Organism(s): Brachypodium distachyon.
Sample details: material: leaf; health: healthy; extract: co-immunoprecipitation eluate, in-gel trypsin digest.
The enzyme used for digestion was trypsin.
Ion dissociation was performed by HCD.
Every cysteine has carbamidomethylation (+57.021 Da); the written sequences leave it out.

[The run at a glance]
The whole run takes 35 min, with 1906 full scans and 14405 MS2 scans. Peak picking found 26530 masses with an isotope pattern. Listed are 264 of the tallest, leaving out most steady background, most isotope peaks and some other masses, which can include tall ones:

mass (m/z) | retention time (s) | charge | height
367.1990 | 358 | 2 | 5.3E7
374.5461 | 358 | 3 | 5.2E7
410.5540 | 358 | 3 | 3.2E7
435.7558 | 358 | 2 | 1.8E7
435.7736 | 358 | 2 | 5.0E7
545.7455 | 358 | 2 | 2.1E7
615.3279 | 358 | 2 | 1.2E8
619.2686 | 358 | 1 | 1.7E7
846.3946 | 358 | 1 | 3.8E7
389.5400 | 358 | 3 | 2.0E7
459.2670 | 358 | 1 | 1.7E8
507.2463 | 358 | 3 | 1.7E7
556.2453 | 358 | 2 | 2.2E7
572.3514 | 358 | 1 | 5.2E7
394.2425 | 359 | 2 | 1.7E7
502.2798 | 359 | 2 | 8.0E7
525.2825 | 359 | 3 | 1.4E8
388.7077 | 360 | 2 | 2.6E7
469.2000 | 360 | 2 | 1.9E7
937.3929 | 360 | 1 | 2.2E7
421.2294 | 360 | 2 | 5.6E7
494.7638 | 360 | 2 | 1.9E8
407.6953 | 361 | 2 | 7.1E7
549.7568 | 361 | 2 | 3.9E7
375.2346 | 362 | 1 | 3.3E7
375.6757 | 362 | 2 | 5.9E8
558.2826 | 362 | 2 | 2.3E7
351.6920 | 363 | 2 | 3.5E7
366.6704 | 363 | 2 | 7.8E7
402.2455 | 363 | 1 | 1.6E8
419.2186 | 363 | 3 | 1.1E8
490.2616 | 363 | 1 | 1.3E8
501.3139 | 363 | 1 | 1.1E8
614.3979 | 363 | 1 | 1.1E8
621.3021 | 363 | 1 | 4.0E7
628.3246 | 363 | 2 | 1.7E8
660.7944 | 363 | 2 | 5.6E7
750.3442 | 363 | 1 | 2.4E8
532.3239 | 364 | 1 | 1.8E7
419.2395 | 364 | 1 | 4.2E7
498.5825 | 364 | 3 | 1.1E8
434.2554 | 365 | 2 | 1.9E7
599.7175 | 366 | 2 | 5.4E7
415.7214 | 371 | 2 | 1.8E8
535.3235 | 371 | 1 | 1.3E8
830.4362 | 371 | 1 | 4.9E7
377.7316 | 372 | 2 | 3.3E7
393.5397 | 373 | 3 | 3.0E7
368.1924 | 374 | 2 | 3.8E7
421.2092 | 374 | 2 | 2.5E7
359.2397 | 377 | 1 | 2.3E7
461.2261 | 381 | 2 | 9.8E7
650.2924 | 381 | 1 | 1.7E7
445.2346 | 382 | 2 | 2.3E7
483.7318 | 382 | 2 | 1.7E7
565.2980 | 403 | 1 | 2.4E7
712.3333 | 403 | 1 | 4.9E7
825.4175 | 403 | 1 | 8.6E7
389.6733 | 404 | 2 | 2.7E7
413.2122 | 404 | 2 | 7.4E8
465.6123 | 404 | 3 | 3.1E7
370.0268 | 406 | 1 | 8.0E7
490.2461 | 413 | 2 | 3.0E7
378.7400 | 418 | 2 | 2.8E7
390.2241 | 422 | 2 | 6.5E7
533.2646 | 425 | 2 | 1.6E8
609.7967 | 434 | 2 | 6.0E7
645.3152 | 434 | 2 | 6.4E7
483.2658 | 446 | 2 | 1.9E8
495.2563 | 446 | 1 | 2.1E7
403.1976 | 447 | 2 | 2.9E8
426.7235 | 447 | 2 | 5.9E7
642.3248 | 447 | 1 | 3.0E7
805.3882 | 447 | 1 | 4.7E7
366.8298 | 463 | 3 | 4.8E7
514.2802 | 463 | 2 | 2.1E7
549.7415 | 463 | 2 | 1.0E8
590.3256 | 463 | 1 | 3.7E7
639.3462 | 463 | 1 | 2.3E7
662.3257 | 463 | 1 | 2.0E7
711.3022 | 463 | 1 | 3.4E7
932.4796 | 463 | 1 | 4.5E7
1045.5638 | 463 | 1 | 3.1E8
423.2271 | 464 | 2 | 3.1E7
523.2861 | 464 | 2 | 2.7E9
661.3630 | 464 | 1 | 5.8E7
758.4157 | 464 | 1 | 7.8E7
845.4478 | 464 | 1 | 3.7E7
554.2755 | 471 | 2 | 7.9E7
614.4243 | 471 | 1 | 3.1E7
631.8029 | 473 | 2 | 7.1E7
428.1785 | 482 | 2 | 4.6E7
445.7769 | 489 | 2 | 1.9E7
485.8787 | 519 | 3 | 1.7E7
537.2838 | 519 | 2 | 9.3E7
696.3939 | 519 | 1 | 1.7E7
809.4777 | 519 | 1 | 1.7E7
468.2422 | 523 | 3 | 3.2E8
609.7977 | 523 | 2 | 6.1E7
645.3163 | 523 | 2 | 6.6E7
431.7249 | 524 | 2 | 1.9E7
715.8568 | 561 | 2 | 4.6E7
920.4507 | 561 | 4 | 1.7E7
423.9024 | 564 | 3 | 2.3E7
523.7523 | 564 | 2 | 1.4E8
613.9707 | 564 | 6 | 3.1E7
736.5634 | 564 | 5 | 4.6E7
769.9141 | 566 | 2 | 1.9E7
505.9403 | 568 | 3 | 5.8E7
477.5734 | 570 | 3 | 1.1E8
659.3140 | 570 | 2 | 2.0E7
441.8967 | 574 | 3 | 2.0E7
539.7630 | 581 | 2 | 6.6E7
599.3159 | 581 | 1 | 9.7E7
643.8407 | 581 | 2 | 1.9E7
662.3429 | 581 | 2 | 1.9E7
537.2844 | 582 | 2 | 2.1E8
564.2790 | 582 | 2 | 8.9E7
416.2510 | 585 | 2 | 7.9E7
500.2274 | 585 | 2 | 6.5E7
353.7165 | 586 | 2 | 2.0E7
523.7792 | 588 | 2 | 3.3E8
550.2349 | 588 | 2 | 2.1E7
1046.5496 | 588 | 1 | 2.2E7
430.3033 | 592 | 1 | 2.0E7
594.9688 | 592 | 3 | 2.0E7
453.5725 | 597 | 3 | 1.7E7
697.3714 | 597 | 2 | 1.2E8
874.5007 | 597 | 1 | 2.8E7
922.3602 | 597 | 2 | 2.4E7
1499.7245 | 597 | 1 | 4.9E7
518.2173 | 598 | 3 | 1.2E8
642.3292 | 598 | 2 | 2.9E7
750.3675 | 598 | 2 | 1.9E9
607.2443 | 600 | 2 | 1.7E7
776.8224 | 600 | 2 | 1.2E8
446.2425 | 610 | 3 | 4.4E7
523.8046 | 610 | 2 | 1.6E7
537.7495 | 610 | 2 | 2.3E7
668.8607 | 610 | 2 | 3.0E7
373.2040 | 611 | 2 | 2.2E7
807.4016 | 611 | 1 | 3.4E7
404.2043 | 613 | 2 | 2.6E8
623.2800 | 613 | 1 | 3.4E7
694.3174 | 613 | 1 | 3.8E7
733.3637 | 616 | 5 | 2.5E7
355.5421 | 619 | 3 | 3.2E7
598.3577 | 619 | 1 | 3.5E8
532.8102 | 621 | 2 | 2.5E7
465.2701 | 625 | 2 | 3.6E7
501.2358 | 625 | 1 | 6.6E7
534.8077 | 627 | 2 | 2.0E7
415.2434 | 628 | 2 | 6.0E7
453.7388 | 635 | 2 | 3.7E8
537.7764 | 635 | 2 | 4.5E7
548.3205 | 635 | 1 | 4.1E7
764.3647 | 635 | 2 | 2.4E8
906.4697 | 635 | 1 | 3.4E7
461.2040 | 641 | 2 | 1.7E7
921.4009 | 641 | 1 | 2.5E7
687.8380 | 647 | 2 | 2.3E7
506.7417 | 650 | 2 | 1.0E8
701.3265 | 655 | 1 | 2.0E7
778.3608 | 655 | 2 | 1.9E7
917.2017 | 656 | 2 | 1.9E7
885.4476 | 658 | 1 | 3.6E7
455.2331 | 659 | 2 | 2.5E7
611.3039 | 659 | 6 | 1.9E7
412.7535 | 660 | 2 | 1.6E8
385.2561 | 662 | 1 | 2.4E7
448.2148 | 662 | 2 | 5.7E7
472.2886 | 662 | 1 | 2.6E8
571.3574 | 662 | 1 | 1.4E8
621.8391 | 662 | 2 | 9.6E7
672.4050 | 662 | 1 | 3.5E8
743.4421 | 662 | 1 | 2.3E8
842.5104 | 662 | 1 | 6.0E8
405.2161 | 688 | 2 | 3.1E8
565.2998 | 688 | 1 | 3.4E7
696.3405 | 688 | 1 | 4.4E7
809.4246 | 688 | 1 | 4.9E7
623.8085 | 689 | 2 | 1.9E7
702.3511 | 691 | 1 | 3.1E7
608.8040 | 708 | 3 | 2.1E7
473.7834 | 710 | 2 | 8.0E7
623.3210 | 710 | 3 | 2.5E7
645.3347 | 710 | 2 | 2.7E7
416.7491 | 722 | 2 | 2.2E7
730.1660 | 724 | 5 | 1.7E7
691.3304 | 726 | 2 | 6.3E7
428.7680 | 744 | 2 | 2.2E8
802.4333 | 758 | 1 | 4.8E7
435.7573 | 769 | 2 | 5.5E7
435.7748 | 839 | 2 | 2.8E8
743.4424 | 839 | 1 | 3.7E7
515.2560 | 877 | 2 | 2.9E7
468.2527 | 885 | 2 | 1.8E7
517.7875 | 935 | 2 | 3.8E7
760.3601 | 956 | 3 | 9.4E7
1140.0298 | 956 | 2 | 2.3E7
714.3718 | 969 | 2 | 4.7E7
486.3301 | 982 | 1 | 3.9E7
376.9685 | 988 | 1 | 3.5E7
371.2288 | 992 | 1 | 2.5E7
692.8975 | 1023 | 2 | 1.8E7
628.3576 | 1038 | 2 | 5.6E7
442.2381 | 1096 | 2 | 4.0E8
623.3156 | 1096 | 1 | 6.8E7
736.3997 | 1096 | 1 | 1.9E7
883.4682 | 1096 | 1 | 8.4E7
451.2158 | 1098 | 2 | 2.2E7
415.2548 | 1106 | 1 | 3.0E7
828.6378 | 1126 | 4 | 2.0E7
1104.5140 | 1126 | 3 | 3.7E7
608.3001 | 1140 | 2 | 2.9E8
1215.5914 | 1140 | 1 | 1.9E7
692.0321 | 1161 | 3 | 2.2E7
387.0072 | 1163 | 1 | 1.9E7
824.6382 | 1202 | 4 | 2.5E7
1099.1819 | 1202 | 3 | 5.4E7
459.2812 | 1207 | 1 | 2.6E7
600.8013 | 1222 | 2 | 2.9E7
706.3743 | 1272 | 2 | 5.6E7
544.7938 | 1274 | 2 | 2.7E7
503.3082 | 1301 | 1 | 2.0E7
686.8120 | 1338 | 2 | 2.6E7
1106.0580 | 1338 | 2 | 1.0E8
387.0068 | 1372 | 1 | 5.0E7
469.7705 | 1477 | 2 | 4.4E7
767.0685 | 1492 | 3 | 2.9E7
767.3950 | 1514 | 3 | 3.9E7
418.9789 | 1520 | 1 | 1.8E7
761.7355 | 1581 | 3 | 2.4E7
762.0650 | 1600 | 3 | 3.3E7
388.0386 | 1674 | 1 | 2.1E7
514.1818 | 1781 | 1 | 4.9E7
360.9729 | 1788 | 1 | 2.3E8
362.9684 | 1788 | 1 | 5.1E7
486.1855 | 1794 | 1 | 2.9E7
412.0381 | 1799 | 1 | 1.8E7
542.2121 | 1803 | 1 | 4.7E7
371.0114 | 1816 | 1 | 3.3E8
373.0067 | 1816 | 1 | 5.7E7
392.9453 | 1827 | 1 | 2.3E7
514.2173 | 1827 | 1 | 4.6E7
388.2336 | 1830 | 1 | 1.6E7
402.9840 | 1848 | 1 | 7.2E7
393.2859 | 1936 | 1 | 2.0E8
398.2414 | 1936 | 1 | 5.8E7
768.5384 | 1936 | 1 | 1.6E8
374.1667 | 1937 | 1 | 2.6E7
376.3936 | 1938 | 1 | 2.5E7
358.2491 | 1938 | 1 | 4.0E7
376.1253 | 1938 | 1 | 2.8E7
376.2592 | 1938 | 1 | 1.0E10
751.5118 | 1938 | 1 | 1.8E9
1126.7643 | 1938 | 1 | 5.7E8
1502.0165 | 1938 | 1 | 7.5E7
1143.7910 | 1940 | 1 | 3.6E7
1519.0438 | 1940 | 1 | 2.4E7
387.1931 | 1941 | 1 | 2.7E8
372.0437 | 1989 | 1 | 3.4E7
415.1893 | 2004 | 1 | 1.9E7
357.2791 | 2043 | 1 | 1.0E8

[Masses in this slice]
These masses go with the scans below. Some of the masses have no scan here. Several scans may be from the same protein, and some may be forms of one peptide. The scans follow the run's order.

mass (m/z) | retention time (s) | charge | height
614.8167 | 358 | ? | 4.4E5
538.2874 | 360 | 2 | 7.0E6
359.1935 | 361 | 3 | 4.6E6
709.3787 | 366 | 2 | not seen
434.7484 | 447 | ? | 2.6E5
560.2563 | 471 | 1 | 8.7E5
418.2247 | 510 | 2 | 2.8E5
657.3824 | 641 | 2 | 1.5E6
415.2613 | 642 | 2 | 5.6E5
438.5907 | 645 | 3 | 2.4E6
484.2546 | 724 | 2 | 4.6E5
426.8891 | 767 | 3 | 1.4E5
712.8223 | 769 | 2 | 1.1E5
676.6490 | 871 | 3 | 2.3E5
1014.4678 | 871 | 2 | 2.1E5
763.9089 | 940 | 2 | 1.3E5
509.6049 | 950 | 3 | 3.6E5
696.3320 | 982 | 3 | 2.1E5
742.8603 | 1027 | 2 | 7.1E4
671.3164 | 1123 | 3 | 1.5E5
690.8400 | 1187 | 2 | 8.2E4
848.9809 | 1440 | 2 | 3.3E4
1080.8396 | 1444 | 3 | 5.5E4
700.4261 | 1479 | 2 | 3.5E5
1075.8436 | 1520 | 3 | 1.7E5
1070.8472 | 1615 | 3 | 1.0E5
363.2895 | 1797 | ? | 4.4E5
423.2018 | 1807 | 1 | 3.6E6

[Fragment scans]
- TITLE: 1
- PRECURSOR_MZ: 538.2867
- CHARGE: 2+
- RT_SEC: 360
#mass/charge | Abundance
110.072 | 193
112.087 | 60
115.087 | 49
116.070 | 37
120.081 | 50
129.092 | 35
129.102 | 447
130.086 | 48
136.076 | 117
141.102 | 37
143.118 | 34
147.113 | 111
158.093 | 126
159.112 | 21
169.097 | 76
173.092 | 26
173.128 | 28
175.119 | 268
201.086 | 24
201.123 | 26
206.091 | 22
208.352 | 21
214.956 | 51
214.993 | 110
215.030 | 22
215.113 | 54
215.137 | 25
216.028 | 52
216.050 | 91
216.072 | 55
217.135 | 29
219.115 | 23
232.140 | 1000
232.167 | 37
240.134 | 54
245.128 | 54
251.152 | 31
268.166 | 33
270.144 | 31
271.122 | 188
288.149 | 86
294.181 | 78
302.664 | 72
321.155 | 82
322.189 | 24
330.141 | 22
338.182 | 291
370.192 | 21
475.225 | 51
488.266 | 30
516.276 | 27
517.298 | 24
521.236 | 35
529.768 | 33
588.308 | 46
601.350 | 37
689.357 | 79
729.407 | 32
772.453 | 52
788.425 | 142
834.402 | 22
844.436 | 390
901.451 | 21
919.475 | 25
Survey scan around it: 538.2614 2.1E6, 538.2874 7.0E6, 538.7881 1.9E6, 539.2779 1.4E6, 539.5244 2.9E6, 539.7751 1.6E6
Annotation:
mz,ion
175.119,y1
232.140,y2
475.225,y4
588.308,y5
689.357,y6
788.425,y7
288.149,b2
488.266,b4
601.350,b5
729.407,b6
844.436,b7
901.451,b8
158.093,y1-NH3
215.113,y2-NH3
330.141,y3-NH3
271.122,b2-NH3
370.192,b3-NH3
173.128,int. VT-CO
201.123,int. VT
215.137,int. TI
112.087,imm R-NH3
Peptide call: MRVTIQDGR, 0.99
Protein: Small nuclear ribonucleoprotein-associated protein (LOC106865937, A0A0Q3S6F6)

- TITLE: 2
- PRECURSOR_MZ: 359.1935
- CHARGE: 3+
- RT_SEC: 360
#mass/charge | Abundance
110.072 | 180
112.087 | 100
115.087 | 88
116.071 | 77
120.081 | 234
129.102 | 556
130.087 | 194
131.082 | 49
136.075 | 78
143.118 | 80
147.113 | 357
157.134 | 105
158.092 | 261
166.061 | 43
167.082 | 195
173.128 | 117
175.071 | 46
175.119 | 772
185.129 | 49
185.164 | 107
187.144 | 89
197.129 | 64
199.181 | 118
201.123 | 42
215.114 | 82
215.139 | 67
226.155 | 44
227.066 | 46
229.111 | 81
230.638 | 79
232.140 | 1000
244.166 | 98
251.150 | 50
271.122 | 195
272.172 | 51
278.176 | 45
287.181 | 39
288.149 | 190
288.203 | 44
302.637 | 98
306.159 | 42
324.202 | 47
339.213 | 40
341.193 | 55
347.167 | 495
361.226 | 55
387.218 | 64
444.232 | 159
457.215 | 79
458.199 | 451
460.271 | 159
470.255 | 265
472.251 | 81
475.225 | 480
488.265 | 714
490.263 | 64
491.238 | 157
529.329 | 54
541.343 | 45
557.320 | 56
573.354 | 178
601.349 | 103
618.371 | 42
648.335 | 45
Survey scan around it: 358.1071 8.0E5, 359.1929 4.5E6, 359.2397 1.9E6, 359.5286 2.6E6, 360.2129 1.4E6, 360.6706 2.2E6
The same neutral mass as scan 1, at another charge and at about the same time. Recurring here: that scan's b2, b4, b5, y1, y2 and y4.
Annotation:
mz,ion
175.119,y1
232.140,y2
347.167,y3
475.225,y4
288.149,b2
387.218,b3
488.265,b4
601.349,b5
158.092,y1-NH3
215.114,y2-NH3
457.215,y4-H2O
458.199,y4-NH3
229.111,y4-H2O^2
271.122,b2-NH3
470.255,b4-H2O
460.271,a4
573.354,a5
173.128,int. VT-CO
187.144,int. TI-CO
197.129,int. TI-H2O
201.123,int. VT
215.139,int. TI
112.087,imm R-NH3
Peptide call: MRVTIQDGR, 0.99
Protein: Small nuclear ribonucleoprotein-associated protein (LOC106865937, A0A0Q3S6F6)

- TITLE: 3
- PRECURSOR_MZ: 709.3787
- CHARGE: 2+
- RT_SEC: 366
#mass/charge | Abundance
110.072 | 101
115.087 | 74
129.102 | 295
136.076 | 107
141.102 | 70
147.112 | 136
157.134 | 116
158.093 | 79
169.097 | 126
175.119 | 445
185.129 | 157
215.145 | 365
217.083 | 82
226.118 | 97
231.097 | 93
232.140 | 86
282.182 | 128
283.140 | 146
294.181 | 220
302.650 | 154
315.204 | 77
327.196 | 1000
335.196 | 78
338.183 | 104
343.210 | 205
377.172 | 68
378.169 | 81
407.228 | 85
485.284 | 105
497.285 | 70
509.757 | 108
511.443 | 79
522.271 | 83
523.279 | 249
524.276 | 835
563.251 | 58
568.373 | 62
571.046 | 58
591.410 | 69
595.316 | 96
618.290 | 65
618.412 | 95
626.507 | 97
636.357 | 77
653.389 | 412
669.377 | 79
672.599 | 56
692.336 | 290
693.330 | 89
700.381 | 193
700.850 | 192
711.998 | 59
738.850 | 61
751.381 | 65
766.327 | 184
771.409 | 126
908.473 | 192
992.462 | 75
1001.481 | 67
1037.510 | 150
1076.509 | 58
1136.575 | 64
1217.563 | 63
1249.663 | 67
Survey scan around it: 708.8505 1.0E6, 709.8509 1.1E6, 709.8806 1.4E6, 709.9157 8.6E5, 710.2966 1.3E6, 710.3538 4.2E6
Annotation:
mz,ion
175.119,y1
485.284,y4
700.381,y6
771.409,y7
908.473,y8
1037.510,y9
1136.575,y10
1249.663,y11
169.097,b2
282.182,b3
158.093,y1-NH3
141.102,a2
110.072,imm H
Peptide call: APLVEHASQPNVR, 0.90
Protein: Symplekin (LOC100836703, I1GQU7)

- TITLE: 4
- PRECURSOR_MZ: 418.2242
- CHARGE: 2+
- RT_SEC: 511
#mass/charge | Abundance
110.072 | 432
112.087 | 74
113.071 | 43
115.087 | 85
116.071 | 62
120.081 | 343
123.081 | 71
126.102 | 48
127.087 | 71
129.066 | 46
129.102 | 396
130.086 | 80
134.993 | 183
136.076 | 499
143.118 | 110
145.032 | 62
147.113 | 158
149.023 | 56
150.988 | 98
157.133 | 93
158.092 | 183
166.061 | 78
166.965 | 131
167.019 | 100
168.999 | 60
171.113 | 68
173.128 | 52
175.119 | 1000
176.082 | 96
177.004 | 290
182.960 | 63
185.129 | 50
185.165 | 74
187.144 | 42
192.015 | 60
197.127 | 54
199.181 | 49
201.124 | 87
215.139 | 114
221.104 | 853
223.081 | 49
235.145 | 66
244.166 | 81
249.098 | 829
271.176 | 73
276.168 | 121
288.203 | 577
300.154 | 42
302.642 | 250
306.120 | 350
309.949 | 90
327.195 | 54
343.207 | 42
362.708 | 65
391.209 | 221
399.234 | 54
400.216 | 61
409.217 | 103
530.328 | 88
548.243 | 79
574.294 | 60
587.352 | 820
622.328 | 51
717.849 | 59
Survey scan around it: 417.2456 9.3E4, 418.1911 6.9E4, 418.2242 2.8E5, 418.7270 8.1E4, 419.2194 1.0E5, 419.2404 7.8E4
Annotation:
mz,ion
175.119,y1
288.203,y2
530.328,y4
587.352,y5
362.708,y6^2
249.098,b2
306.120,b3
548.243,b5
158.092,y1-NH3
271.176,y2-NH3
399.234,y3-H2O
400.216,y3-NH3
221.104,a2
409.217,precursor-H2O^2
143.118,int. GI-CO
171.113,int. GI
300.154,int. GIE
110.072,imm H
112.087,imm R-NH3
Peptide call: [-17.0265]-QHGIEIR, 0.65
Protein: UDP-glucuronate decarboxylase (LOC100825240, I1H6W7), if the peptide is right

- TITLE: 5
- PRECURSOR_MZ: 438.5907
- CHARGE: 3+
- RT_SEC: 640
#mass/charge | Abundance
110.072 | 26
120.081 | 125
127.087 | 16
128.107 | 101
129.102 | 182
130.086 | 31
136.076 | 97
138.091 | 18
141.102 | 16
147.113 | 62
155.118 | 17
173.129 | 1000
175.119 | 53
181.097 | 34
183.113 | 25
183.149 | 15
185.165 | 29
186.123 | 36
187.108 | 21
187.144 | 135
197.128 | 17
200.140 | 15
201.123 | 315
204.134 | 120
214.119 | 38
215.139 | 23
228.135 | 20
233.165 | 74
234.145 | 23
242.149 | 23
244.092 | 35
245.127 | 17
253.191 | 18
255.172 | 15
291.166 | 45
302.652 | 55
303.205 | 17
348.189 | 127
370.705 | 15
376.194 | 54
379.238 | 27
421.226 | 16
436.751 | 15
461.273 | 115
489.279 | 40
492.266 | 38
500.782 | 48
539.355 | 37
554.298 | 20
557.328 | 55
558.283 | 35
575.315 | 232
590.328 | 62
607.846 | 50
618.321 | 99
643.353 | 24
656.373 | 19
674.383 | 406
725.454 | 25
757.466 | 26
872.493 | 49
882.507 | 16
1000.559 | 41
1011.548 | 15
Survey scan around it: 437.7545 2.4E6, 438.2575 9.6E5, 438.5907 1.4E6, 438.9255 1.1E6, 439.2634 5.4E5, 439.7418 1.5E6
Annotation:
mz,ion
147.113,y1
204.134,y2
303.205,y3
757.466,y7
379.238,y7^2
872.493,y8
436.751,y8^2
1000.559,y9
500.782,y9^2
557.328,y10^2
607.846,y11^2
201.123,b2
1011.548,b9
129.102,y1-H2O
130.086,y1-NH3
186.123,y2-H2O
187.108,y2-NH3
492.266,y9-NH3^2
183.113,b2-H2O
575.315,b11-H2O^2
173.129,a2
187.144,int. TI-CO
197.128,int. TI-H2O
215.139,int. TI
242.149,int. IQ
244.092,int. QD
Peptide call: VTIQDGRQLVGK, 0.99
Protein: Small nuclear ribonucleoprotein-associated protein (LOC106865937, A0A0Q3S6F6)

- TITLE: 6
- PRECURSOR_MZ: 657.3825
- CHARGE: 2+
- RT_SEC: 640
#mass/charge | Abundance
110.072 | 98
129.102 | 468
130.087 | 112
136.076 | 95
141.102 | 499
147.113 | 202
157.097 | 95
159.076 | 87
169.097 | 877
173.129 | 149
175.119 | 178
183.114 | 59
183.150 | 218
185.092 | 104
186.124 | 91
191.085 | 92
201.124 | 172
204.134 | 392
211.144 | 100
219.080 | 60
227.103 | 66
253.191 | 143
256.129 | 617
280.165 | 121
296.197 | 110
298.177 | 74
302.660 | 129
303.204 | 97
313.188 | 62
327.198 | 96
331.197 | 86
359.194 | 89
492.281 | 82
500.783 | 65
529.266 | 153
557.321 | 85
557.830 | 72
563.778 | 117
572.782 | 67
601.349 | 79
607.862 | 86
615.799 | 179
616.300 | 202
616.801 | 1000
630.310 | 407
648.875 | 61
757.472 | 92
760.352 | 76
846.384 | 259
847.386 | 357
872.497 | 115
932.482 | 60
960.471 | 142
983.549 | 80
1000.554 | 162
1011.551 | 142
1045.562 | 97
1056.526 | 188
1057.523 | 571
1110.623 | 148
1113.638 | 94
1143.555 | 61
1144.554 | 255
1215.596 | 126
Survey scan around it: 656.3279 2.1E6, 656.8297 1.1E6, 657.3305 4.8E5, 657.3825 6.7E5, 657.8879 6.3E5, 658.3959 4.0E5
The same neutral mass as scan 5, at another charge and at about the same time. The peaks in common include scan 5's y1, y2, y3, y7, y8, y9, y9^2 and y10^2.
Annotation:
mz,ion
147.113,y1
204.134,y2
303.204,y3
757.472,y7
872.497,y8
1000.554,y9
500.783,y9^2
1113.638,y10
557.321,y10^2
201.124,b2
1011.551,b9
1110.623,b10
129.102,y1-H2O
130.087,y1-NH3
186.124,y2-H2O
183.114,b2-H2O
296.197,b3-H2O
173.129,a2
648.875,precursor-NH3^2
Peptide call: VTIQDGRQLVGK, 0.99
Protein: Small nuclear ribonucleoprotein-associated protein (LOC106865937, A0A0Q3S6F6)

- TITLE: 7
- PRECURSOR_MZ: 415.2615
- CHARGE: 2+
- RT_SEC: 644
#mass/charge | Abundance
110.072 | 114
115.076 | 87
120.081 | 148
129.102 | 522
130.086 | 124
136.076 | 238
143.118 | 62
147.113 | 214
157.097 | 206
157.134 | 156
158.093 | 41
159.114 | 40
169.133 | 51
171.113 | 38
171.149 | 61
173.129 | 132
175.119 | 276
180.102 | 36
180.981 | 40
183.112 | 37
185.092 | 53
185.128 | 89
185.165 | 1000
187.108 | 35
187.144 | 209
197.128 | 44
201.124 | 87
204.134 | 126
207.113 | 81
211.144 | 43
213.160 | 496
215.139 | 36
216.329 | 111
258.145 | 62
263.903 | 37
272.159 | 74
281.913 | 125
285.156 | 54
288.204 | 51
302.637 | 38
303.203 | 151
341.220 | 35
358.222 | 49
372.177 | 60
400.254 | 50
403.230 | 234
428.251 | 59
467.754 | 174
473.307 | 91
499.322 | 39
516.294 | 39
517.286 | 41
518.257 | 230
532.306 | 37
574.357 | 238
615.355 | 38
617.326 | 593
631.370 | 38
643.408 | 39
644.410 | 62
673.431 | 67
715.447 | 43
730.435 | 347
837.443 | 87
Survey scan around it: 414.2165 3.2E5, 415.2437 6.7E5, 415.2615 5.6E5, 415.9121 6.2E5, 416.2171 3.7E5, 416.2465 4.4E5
Annotation:
mz,ion
147.113,y1
204.134,y2
303.203,y3
473.307,y5
574.357,y6
673.431,y7
157.097,b2
130.086,y1-NH3
187.108,y2-NH3
129.102,a2
258.145,int. GVT
272.159,int. TGI
Peptide call: VGVTGIVGK, 0.99
Protein: TOG domain-containing protein (LOC100839729, I1HX53)

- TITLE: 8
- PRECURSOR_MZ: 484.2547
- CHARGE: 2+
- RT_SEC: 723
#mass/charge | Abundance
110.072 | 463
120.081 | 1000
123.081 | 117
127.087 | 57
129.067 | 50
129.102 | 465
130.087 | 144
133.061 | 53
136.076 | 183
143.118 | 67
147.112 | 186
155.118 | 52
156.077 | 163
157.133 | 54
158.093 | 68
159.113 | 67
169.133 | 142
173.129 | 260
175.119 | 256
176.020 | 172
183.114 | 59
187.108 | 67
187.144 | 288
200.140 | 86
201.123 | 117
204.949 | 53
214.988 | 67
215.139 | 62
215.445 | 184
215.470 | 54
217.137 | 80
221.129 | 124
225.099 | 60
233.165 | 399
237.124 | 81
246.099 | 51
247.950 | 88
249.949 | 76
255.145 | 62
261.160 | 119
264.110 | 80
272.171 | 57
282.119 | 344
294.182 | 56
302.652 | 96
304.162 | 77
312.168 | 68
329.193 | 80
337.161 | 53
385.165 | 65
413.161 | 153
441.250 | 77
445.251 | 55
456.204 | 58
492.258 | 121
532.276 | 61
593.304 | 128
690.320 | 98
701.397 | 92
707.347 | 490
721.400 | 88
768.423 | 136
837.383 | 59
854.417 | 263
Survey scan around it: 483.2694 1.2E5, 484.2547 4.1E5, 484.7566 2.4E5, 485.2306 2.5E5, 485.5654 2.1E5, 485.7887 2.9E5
Annotation:
mz,ion
175.119,y1
272.171,y2
329.193,y3
492.258,y4
593.304,y5
707.347,y6
854.417,y7
261.160,b2
158.093,y1-NH3
255.145,y2-NH3
312.168,y3-NH3
690.320,y6-NH3
837.383,y7-NH3
233.165,a2
120.081,imm F
136.076,imm Y
Peptide call: IFNTYGPR, 0.99
Protein: UDP-glucuronate decarboxylase (LOC100825240, I1H6W7)

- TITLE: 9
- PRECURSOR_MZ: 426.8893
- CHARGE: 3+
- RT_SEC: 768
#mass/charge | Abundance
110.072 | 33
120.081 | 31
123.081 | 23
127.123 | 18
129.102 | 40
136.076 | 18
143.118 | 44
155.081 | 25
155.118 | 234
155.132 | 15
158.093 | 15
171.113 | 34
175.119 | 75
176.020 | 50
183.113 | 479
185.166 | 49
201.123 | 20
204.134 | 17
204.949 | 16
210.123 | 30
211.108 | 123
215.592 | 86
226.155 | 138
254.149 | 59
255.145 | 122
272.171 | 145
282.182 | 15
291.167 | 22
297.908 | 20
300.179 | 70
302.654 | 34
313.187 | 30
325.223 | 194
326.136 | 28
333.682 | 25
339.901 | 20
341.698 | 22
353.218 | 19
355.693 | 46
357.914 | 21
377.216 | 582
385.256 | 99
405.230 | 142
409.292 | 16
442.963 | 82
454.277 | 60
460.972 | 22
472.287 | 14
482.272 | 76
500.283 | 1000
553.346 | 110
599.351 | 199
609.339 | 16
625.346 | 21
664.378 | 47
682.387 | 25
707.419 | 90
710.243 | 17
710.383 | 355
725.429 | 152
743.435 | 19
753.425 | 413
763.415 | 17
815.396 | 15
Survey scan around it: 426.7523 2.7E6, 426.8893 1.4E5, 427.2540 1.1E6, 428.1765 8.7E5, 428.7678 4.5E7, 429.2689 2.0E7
Annotation: none
Peptide call: no peptide assigned

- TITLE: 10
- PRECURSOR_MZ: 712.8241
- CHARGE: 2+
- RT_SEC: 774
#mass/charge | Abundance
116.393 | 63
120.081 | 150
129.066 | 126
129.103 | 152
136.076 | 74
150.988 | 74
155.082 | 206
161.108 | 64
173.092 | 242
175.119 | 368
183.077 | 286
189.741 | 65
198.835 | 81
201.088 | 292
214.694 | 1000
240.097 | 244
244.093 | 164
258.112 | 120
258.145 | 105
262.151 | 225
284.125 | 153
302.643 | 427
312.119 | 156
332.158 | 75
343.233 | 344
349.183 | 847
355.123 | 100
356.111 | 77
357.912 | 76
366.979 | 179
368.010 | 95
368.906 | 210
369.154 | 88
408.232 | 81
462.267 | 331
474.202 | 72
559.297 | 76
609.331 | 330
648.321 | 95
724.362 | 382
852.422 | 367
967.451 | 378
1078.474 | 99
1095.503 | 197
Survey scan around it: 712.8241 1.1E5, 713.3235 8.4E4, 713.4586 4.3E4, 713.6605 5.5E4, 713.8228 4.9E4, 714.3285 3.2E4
Annotation:
mz,ion
175.119,y1
262.151,y2
349.183,y3
462.267,y4
609.331,y5
724.362,y6
852.422,y7
967.451,y8
1095.503,y9
201.088,b2
332.158,y3-NH3
1078.474,y9-NH3
183.077,b2-H2O
312.119,b3-H2O
173.092,a2
244.093,int. QD
120.081,imm F
Peptide call: EAEQDQDFLSSR, 0.99
Protein: Symplekin (LOC100836703, I1GQU7)

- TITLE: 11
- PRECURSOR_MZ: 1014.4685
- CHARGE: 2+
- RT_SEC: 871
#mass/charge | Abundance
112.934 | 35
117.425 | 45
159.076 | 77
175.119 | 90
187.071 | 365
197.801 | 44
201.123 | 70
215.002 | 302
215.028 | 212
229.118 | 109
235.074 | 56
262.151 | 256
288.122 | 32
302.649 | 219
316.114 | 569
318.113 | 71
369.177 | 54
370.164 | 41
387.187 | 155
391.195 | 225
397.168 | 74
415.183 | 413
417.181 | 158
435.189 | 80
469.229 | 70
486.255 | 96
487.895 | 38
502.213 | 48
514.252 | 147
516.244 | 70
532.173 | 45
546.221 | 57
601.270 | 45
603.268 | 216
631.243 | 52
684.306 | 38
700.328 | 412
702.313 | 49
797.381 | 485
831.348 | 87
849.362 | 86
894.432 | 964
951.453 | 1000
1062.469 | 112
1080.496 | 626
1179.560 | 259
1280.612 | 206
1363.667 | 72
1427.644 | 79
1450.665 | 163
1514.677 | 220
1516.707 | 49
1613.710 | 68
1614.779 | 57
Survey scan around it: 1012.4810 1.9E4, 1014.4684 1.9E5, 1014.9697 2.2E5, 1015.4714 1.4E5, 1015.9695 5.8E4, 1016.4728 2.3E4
Annotation:
mz,ion
175.119,y1
262.151,y2
391.195,y3
603.268,y5
700.328,y6
797.381,y7
894.432,y8
951.453,y9
1080.496,y10
1179.560,y11
1280.612,y12
1427.644,y13
1514.677,y14
187.071,b2
316.114,b3
415.183,b4
514.252,b5
849.362,b8
397.168,b4-H2O
831.348,b8-H2O
159.076,a2
288.122,a3
387.187,a4
486.255,a5
201.123,int. TV
229.118,int. EV
235.074,int. SM[+15.9949]
435.189,int. VSM[+15.9949]T
Peptide call: GEEVVSM[+15.9949]TVEGPPPPDESR, 0.99
Protein: Small nuclear ribonucleoprotein-associated protein (LOC106865937, A0A0Q3S6F6)

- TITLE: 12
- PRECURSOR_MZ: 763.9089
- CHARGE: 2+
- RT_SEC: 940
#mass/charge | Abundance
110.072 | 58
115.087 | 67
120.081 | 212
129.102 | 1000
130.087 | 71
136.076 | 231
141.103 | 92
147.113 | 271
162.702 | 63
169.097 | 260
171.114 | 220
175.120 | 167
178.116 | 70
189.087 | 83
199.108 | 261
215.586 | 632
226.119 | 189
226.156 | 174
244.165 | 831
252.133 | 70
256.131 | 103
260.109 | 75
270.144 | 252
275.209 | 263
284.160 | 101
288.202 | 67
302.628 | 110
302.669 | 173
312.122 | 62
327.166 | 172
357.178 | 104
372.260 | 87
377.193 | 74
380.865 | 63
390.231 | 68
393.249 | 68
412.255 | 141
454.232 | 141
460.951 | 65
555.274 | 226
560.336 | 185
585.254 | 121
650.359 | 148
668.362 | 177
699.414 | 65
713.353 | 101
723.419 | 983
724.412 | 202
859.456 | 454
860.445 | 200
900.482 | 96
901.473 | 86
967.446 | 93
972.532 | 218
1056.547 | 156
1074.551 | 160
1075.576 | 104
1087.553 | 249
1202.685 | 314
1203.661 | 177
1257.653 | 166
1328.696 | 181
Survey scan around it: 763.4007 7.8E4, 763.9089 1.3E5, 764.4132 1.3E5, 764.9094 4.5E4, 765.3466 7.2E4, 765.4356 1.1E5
Annotation:
mz,ion
147.113,y1
275.209,y2
390.231,y3
560.336,y5
859.456,y8
972.532,y9
1087.553,y10
1257.653,y12
1328.696,y13
199.108,b2
270.144,b3
327.166,b4
555.274,b6
668.362,b7
129.102,y1-H2O
130.087,y1-NH3
252.133,b3-H2O
650.359,b7-H2O
171.114,a2
226.119,int. PAG
357.178,int. AGLD
585.254,int. PSDVAD
Peptide call: TPAGLDLPSDVADKK, 0.99
Protein: Phosphoglycerate mutase-like protein (LOC100824766, I1IVZ3)

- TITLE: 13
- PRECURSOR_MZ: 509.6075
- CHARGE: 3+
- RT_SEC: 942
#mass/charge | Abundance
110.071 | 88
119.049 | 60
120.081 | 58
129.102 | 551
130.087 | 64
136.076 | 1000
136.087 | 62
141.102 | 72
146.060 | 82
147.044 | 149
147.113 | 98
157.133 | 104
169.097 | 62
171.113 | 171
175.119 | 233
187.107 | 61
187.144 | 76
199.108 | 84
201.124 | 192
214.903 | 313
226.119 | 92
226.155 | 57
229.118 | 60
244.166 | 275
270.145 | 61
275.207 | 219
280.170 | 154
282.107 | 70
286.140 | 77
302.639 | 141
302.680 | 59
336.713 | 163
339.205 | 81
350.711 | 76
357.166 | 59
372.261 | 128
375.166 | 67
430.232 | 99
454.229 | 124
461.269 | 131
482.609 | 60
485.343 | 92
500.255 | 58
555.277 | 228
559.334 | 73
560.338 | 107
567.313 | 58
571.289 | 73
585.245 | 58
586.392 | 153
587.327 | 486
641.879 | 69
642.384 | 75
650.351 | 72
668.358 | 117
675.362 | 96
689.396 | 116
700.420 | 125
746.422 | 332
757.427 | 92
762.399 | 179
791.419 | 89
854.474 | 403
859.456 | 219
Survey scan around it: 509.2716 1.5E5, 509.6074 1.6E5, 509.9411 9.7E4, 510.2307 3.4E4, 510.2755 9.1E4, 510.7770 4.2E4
Same neutral mass as scan 12, in a different charge state and at about the same time. Shared peaks include that scan's b2, b3, b6, b7, y1, y2, y5 and y8.
Annotation:
mz,ion
147.113,y1
275.207,y2
461.269,y4
560.338,y5
675.362,y6
762.399,y7
859.456,y8
430.232,y8^2
199.108,b2
270.145,b3
555.277,b6
668.358,b7
129.102,y1-H2O
130.087,y1-NH3
187.107,y3-NH3^2
650.351,b7-H2O
171.113,a2
226.119,int. PAG
286.140,int. GLD
339.205,int. PAGL
454.229,int. PAGLD
567.313,int. PAGLDL
Peptide call: TPAGLDLPSDVADKK, 0.99
Protein: Phosphoglycerate mutase-like protein (LOC100824766, I1IVZ3)

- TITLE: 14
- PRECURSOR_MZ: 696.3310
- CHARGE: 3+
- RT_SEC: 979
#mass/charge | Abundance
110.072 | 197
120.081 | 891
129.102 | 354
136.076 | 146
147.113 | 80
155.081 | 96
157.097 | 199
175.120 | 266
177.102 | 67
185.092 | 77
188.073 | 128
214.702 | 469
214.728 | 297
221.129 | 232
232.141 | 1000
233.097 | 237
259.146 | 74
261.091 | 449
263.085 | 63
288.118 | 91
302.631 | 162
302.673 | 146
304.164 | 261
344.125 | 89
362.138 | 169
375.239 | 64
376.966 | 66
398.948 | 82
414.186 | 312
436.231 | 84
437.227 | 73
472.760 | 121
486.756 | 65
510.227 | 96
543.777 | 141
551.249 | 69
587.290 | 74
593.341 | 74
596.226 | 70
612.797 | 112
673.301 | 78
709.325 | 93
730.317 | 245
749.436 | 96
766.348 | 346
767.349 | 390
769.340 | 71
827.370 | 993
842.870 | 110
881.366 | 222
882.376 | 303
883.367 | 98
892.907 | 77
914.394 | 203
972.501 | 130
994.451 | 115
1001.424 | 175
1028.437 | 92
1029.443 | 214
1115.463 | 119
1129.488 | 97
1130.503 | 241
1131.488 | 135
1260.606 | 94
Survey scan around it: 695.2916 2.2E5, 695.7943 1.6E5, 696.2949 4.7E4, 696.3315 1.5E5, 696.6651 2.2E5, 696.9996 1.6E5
Annotation:
mz,ion
175.120,y1
232.141,y2
510.227,y4
673.301,y5
730.317,y6
827.370,y7
414.186,y7^2
914.394,y8
1001.424,y9
1115.463,y10
769.340,y13^2
842.870,y14^2
994.451,y17^2
157.097,b2
304.164,b3
972.501,b8
486.756,b8^2
543.777,b9^2
587.290,b10^2
1260.606,b11
129.102,a2
155.081,int. PG
185.092,int. SP
110.072,imm H
120.081,imm F
136.076,imm Y
Peptide call: VGFVFREHNSSPGYYDGR, 0.99
Protein: Ribulose bisphosphate carboxylase small subunit, chloroplastic (LOC100840557, I1IIT7)

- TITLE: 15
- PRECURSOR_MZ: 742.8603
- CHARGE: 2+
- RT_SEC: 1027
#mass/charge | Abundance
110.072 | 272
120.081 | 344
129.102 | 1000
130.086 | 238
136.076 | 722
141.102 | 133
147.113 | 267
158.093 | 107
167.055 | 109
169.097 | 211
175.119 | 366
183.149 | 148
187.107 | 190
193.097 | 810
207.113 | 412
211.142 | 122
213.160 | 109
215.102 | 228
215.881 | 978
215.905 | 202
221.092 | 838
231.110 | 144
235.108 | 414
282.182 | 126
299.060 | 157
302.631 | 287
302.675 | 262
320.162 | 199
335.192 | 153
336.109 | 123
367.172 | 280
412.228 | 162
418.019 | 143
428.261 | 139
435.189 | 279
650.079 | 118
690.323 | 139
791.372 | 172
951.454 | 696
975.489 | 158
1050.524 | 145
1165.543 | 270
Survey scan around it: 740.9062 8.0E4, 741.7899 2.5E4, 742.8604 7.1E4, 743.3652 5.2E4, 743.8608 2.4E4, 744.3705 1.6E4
Annotation:
mz,ion
147.113,y1
335.192,y3
951.454,y9
1050.524,y10
1165.543,y11
221.092,b2
320.162,b3
435.189,b4
129.102,y1-H2O
130.086,y1-NH3
193.097,a2
136.076,imm Y
Peptide call: GYVDVSTVDDVTSK, 0.90
Protein: Glyoxylate/succinic semialdehyde reductase 2, chloroplastic (LOC100843460, I1HNS6)

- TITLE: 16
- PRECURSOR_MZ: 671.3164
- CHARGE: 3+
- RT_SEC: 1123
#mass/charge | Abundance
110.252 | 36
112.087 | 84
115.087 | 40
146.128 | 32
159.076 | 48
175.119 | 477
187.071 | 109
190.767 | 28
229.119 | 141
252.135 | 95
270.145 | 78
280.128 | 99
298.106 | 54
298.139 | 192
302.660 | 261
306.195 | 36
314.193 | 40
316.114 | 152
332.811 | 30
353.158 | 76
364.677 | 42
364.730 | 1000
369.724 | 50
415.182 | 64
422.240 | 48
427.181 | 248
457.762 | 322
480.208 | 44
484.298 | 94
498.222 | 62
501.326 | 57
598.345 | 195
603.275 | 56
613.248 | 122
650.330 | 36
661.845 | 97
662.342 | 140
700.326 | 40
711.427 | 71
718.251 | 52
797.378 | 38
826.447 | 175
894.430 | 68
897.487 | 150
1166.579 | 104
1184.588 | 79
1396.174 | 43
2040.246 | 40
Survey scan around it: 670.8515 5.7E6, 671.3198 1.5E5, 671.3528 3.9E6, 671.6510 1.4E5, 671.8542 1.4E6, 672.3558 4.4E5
Against scan 11, this peptide measures about 16.00 Da lighter. Recurring here: scan 11's b2, b3, b4, y1, y5, y6, y7 and y8.
Annotation:
mz,ion
175.119,y1
603.275,y5
700.326,y6
797.378,y7
894.430,y8
187.071,b2
316.114,b3
415.182,b4
298.106,b3-H2O
159.076,a2
112.087,imm R-NH3
Peptide call: GEEVVSMTVEGPPPPDESR, 0.90
Protein: Small nuclear ribonucleoprotein-associated protein (LOC106865937, A0A0Q3S6F6)

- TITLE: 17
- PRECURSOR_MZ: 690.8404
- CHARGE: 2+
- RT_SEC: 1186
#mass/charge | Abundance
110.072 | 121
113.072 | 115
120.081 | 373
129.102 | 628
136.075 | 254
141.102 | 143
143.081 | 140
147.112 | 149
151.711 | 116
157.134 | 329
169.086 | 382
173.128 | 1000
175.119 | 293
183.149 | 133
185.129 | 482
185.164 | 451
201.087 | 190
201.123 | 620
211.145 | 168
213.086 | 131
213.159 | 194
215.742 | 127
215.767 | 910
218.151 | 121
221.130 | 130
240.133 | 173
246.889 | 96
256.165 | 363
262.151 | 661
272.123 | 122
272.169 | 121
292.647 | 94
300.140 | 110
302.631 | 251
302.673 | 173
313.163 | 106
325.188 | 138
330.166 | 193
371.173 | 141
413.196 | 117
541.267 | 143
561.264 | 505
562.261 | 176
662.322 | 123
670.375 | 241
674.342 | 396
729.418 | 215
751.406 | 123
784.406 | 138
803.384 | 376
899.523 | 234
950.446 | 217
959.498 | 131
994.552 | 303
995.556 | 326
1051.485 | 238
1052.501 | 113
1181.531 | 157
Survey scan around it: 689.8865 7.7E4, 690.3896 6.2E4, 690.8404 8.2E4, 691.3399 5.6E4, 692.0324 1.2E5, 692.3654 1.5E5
Annotation:
mz,ion
175.119,y1
262.151,y2
561.264,y5
674.342,y6
803.384,y7
950.446,y8
1051.485,y9
201.123,b2
330.166,b3
413.196,b4-H2O
173.128,a2
120.081,imm F
Peptide call: SLETFEISPDSR, 0.99
Protein: U3 small nucleolar RNA-associated protein 18 homolog (LOC100834791, I1HH75)

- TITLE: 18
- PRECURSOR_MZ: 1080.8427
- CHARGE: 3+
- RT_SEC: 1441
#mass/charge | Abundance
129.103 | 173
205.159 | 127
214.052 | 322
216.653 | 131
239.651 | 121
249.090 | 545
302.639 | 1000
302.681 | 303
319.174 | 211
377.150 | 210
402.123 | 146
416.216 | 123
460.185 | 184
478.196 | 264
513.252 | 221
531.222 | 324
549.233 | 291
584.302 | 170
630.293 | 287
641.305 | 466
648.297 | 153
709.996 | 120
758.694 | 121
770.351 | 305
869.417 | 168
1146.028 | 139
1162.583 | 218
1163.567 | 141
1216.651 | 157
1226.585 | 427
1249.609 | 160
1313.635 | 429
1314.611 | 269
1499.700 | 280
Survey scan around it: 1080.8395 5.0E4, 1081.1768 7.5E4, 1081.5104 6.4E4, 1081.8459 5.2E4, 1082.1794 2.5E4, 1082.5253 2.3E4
Annotation:
mz,ion
319.174,y3
513.252,y5
641.305,y7
770.351,y8
869.417,y9
1226.585,y12
1313.635,y13
1499.700,y15
249.090,b2
377.150,b3
478.196,b4
549.233,b5
648.297,b6
460.185,b4-H2O
531.222,b5-H2O
584.302,b6-CH4SO
630.293,b6-H2O
Peptide call: TM[+15.9949]QTAVGVFGGGNYADGVSVSPLM[+15.9949]VEGAGHSGR, 0.90
Protein: Phosphoglycerate mutase-like protein (LOC100824766, I1IVZ3)

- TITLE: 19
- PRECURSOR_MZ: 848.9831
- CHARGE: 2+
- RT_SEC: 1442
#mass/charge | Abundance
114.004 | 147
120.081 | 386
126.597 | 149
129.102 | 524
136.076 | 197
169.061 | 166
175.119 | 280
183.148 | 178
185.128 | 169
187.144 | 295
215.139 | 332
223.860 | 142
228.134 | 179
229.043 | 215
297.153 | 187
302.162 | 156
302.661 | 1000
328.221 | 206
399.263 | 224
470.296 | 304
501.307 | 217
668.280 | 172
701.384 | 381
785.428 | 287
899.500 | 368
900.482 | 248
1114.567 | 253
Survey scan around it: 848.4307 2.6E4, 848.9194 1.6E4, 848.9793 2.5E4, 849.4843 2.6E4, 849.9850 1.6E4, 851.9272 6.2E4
Annotation:
mz,ion
701.384,y7
899.500,y9
1114.567,y11
215.139,b2
328.221,b3
399.263,b4
470.296,b5
129.102,y1-H2O
187.144,a2
Peptide call: TLLAAITNPTPESVAAK, 0.90
Protein: Uncharacterized protein (LOC100838889, I1HBB7)

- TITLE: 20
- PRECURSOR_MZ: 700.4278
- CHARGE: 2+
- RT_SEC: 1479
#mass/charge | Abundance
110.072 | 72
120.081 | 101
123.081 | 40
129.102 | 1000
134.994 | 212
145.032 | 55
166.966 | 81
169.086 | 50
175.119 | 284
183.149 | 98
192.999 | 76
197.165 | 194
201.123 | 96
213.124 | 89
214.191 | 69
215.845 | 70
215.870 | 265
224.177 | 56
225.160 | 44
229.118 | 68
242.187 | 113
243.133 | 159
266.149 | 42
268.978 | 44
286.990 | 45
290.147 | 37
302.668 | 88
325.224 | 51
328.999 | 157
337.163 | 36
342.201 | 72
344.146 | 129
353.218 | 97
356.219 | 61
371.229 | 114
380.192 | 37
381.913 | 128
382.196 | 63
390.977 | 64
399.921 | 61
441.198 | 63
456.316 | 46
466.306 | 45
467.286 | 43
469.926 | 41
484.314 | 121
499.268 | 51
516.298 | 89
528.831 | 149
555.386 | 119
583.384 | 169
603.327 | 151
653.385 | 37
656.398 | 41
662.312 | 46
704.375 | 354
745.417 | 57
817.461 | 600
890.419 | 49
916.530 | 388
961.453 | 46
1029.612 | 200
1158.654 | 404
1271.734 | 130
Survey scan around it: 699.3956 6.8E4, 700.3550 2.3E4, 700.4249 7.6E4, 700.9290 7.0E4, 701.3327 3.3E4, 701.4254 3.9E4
Annotation:
mz,ion
175.119,y1
516.298,y4
603.327,y5
704.375,y6
817.461,y7
916.530,y8
1029.612,y9
1158.654,y10
1271.734,y11
242.187,b2
371.229,b3
484.314,b4
583.384,b5
499.268,y4-NH3
224.177,b2-H2O
225.160,b2-NH3
353.218,b3-H2O
466.306,b4-H2O
467.286,b4-NH3
214.191,a2
456.316,a4
555.386,a5
243.133,int. IE
342.201,int. ELV
356.219,int. IEL
Peptide call: KIELVITSPLMR, 0.99
Protein: Phosphoglycerate mutase-like protein (LOC100824766, I1IVZ3)

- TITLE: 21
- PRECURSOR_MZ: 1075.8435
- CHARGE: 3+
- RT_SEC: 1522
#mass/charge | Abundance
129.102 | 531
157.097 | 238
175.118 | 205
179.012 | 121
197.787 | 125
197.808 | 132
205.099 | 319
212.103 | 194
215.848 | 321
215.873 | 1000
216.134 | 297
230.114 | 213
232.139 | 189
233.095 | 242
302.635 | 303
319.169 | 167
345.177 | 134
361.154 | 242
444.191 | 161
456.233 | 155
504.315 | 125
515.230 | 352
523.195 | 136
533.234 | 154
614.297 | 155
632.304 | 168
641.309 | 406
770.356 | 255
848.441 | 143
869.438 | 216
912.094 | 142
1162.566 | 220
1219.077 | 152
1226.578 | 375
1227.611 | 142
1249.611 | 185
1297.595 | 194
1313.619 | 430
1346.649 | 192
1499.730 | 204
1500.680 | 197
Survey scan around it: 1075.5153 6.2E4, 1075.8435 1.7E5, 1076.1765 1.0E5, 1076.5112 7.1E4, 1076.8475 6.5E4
Annotation:
mz,ion
175.118,y1
232.139,y2
319.169,y3
456.233,y4
641.309,y7
770.356,y8
869.438,y9
1226.578,y12
1313.619,y13
1499.730,y15
1219.077,y25^2
1346.649,y28^2
233.095,b2
361.154,b3
533.234,b5
632.304,b6
444.191,b4-H2O
515.230,b5-H2O
614.297,b6-H2O
205.099,a2
129.102,int. VG-CO
157.097,int. VG
212.103,int. QT-H2O
230.114,int. QT
Peptide call: TMQTAVGVFGGGNYADGVSVSPLM[+15.9949]VEGAGHSGR isolated at M+1, 0.75; alternatively TMQTAVGVFGGGN[+0.9840]YADGVSVSPLM[+15.9949]VEGAGHSGR, 0.10
Deamidation and a 13C precursor both add about 1 Da.
Protein: Phosphoglycerate mutase-like protein (LOC100824766, I1IVZ3)

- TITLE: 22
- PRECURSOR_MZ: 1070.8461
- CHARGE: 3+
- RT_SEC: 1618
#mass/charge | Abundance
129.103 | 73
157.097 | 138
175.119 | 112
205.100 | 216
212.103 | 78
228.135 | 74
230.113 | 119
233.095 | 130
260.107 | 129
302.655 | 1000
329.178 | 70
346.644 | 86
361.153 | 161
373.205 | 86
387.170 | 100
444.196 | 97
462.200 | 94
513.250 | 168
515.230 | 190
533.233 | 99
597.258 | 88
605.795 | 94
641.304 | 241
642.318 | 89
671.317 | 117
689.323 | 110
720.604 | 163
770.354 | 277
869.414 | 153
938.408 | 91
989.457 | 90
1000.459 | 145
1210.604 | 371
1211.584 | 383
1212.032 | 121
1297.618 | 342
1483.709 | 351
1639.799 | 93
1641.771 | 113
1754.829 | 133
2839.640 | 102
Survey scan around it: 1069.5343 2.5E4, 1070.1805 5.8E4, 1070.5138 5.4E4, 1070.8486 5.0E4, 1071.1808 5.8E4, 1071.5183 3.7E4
Annotation:
mz,ion
175.119,y1
513.250,y5
641.304,y7
770.354,y8
869.414,y9
1000.459,y10
1210.604,y12
605.795,y12^2
1297.618,y13
1483.709,y15
1639.799,y17
1754.829,y18
233.095,b2
361.153,b3
462.200,b4
533.233,b5
689.323,b7
444.196,b4-H2O
515.230,b5-H2O
671.317,b7-H2O
205.100,a2
129.103,int. VG-CO
157.097,int. VG
212.103,int. QT-H2O
230.113,int. QT
329.178,int. TAVG
373.205,int. VSVS
Peptide call: TMQTAVGVFGGGNYADGVSVSPLMVEGAGHSGR isolated at M+2, 0.75; alternatively TMQTAVGVFGGGN[+0.9840]YADGVSVSPLMVEGAGHSGR isolated at M+1, 0.20
Deamidation and a 13C precursor both add about 1 Da.
Protein: Phosphoglycerate mutase-like protein (LOC100824766, I1IVZ3)

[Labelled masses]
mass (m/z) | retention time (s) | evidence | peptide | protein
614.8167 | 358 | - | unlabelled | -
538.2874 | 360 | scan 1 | MRVTIQDGR | Small nuclear ribonucleoprotein-associated protein (A0A0Q3S6F6)
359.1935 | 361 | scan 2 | MRVTIQDGR | Small nuclear ribonucleoprotein-associated protein (A0A0Q3S6F6)
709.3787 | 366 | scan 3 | APLVEHASQPNVR | Symplekin (I1GQU7)
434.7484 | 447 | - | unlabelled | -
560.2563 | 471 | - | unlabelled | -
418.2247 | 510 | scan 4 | [-17.0265]-QHGIEIR (uncertain) | UDP-glucuronate decarboxylase (I1H6W7), if the peptide is right
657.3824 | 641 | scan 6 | VTIQDGRQLVGK | Small nuclear ribonucleoprotein-associated protein (A0A0Q3S6F6)
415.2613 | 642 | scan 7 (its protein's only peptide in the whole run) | VGVTGIVGK | TOG domain-containing protein (I1HX53) (rests on one peptide)
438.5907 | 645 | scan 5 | VTIQDGRQLVGK | Small nuclear ribonucleoprotein-associated protein (A0A0Q3S6F6)
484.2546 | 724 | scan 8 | IFNTYGPR | UDP-glucuronate decarboxylase (I1H6W7)
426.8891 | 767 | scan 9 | unlabelled | -
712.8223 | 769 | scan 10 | EAEQDQDFLSSR | Symplekin (I1GQU7)
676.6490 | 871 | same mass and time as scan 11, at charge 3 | GEEVVSM[+15.9949]TVEGPPPPDESR | Small nuclear ribonucleoprotein-associated protein (A0A0Q3S6F6)
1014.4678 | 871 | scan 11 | GEEVVSM[+15.9949]TVEGPPPPDESR | Small nuclear ribonucleoprotein-associated protein (A0A0Q3S6F6)
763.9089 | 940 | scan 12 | TPAGLDLPSDVADKK | Phosphoglycerate mutase-like protein (I1IVZ3)
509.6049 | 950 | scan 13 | TPAGLDLPSDVADKK | Phosphoglycerate mutase-like protein (I1IVZ3)
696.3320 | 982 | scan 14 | VGFVFREHNSSPGYYDGR | Ribulose bisphosphate carboxylase small subunit, chloroplastic (I1IIT7)
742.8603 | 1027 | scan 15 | GYVDVSTVDDVTSK | Glyoxylate/succinic semialdehyde reductase 2, chloroplastic (I1HNS6)
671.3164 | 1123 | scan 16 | GEEVVSMTVEGPPPPDESR | Small nuclear ribonucleoprotein-associated protein (A0A0Q3S6F6)
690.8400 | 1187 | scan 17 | SLETFEISPDSR | U3 small nucleolar RNA-associated protein 18 homolog (I1HH75)
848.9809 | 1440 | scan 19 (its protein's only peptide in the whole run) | TLLAAITNPTPESVAAK | Uncharacterized protein (I1HBB7) (rests on one peptide)
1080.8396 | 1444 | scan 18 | TM[+15.9949]QTAVGVFGGGNYADGVSVSPLM[+15.9949]VEGAGHSGR | Phosphoglycerate mutase-like protein (I1IVZ3)
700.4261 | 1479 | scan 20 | KIELVITSPLMR | Phosphoglycerate mutase-like protein (I1IVZ3)
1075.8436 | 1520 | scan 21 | TMQTAVGVFGGGNYADGVSVSPLM[+15.9949]VEGAGHSGR isolated at M+1 (uncertain) | Phosphoglycerate mutase-like protein (I1IVZ3)
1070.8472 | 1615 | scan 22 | TMQTAVGVFGGGNYADGVSVSPLMVEGAGHSGR isolated at M+2 (uncertain) | Phosphoglycerate mutase-like protein (I1IVZ3)
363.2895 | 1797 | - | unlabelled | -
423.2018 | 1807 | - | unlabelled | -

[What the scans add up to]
- Scans 1, 2, 5, 6, 11 and 16: 3 peptides of Small nuclear ribonucleoprotein-associated protein (LOC106865937, A0A0Q3S6F6). These scans cover residues 17-30 and 76-94 of its 263 residues.
- Scans 3 and 10: 2 peptides of Symplekin (LOC100836703, I1GQU7). These scans cover residues 723-734 and 1188-1200 of its 1254 residues.
- Scans 12, 13, 18, 20, 21 and 22: 3 peptides of Phosphoglycerate mutase-like protein (LOC100824766, I1IVZ3). These scans cover residues 127-171 and 317-331 of its 339 residues.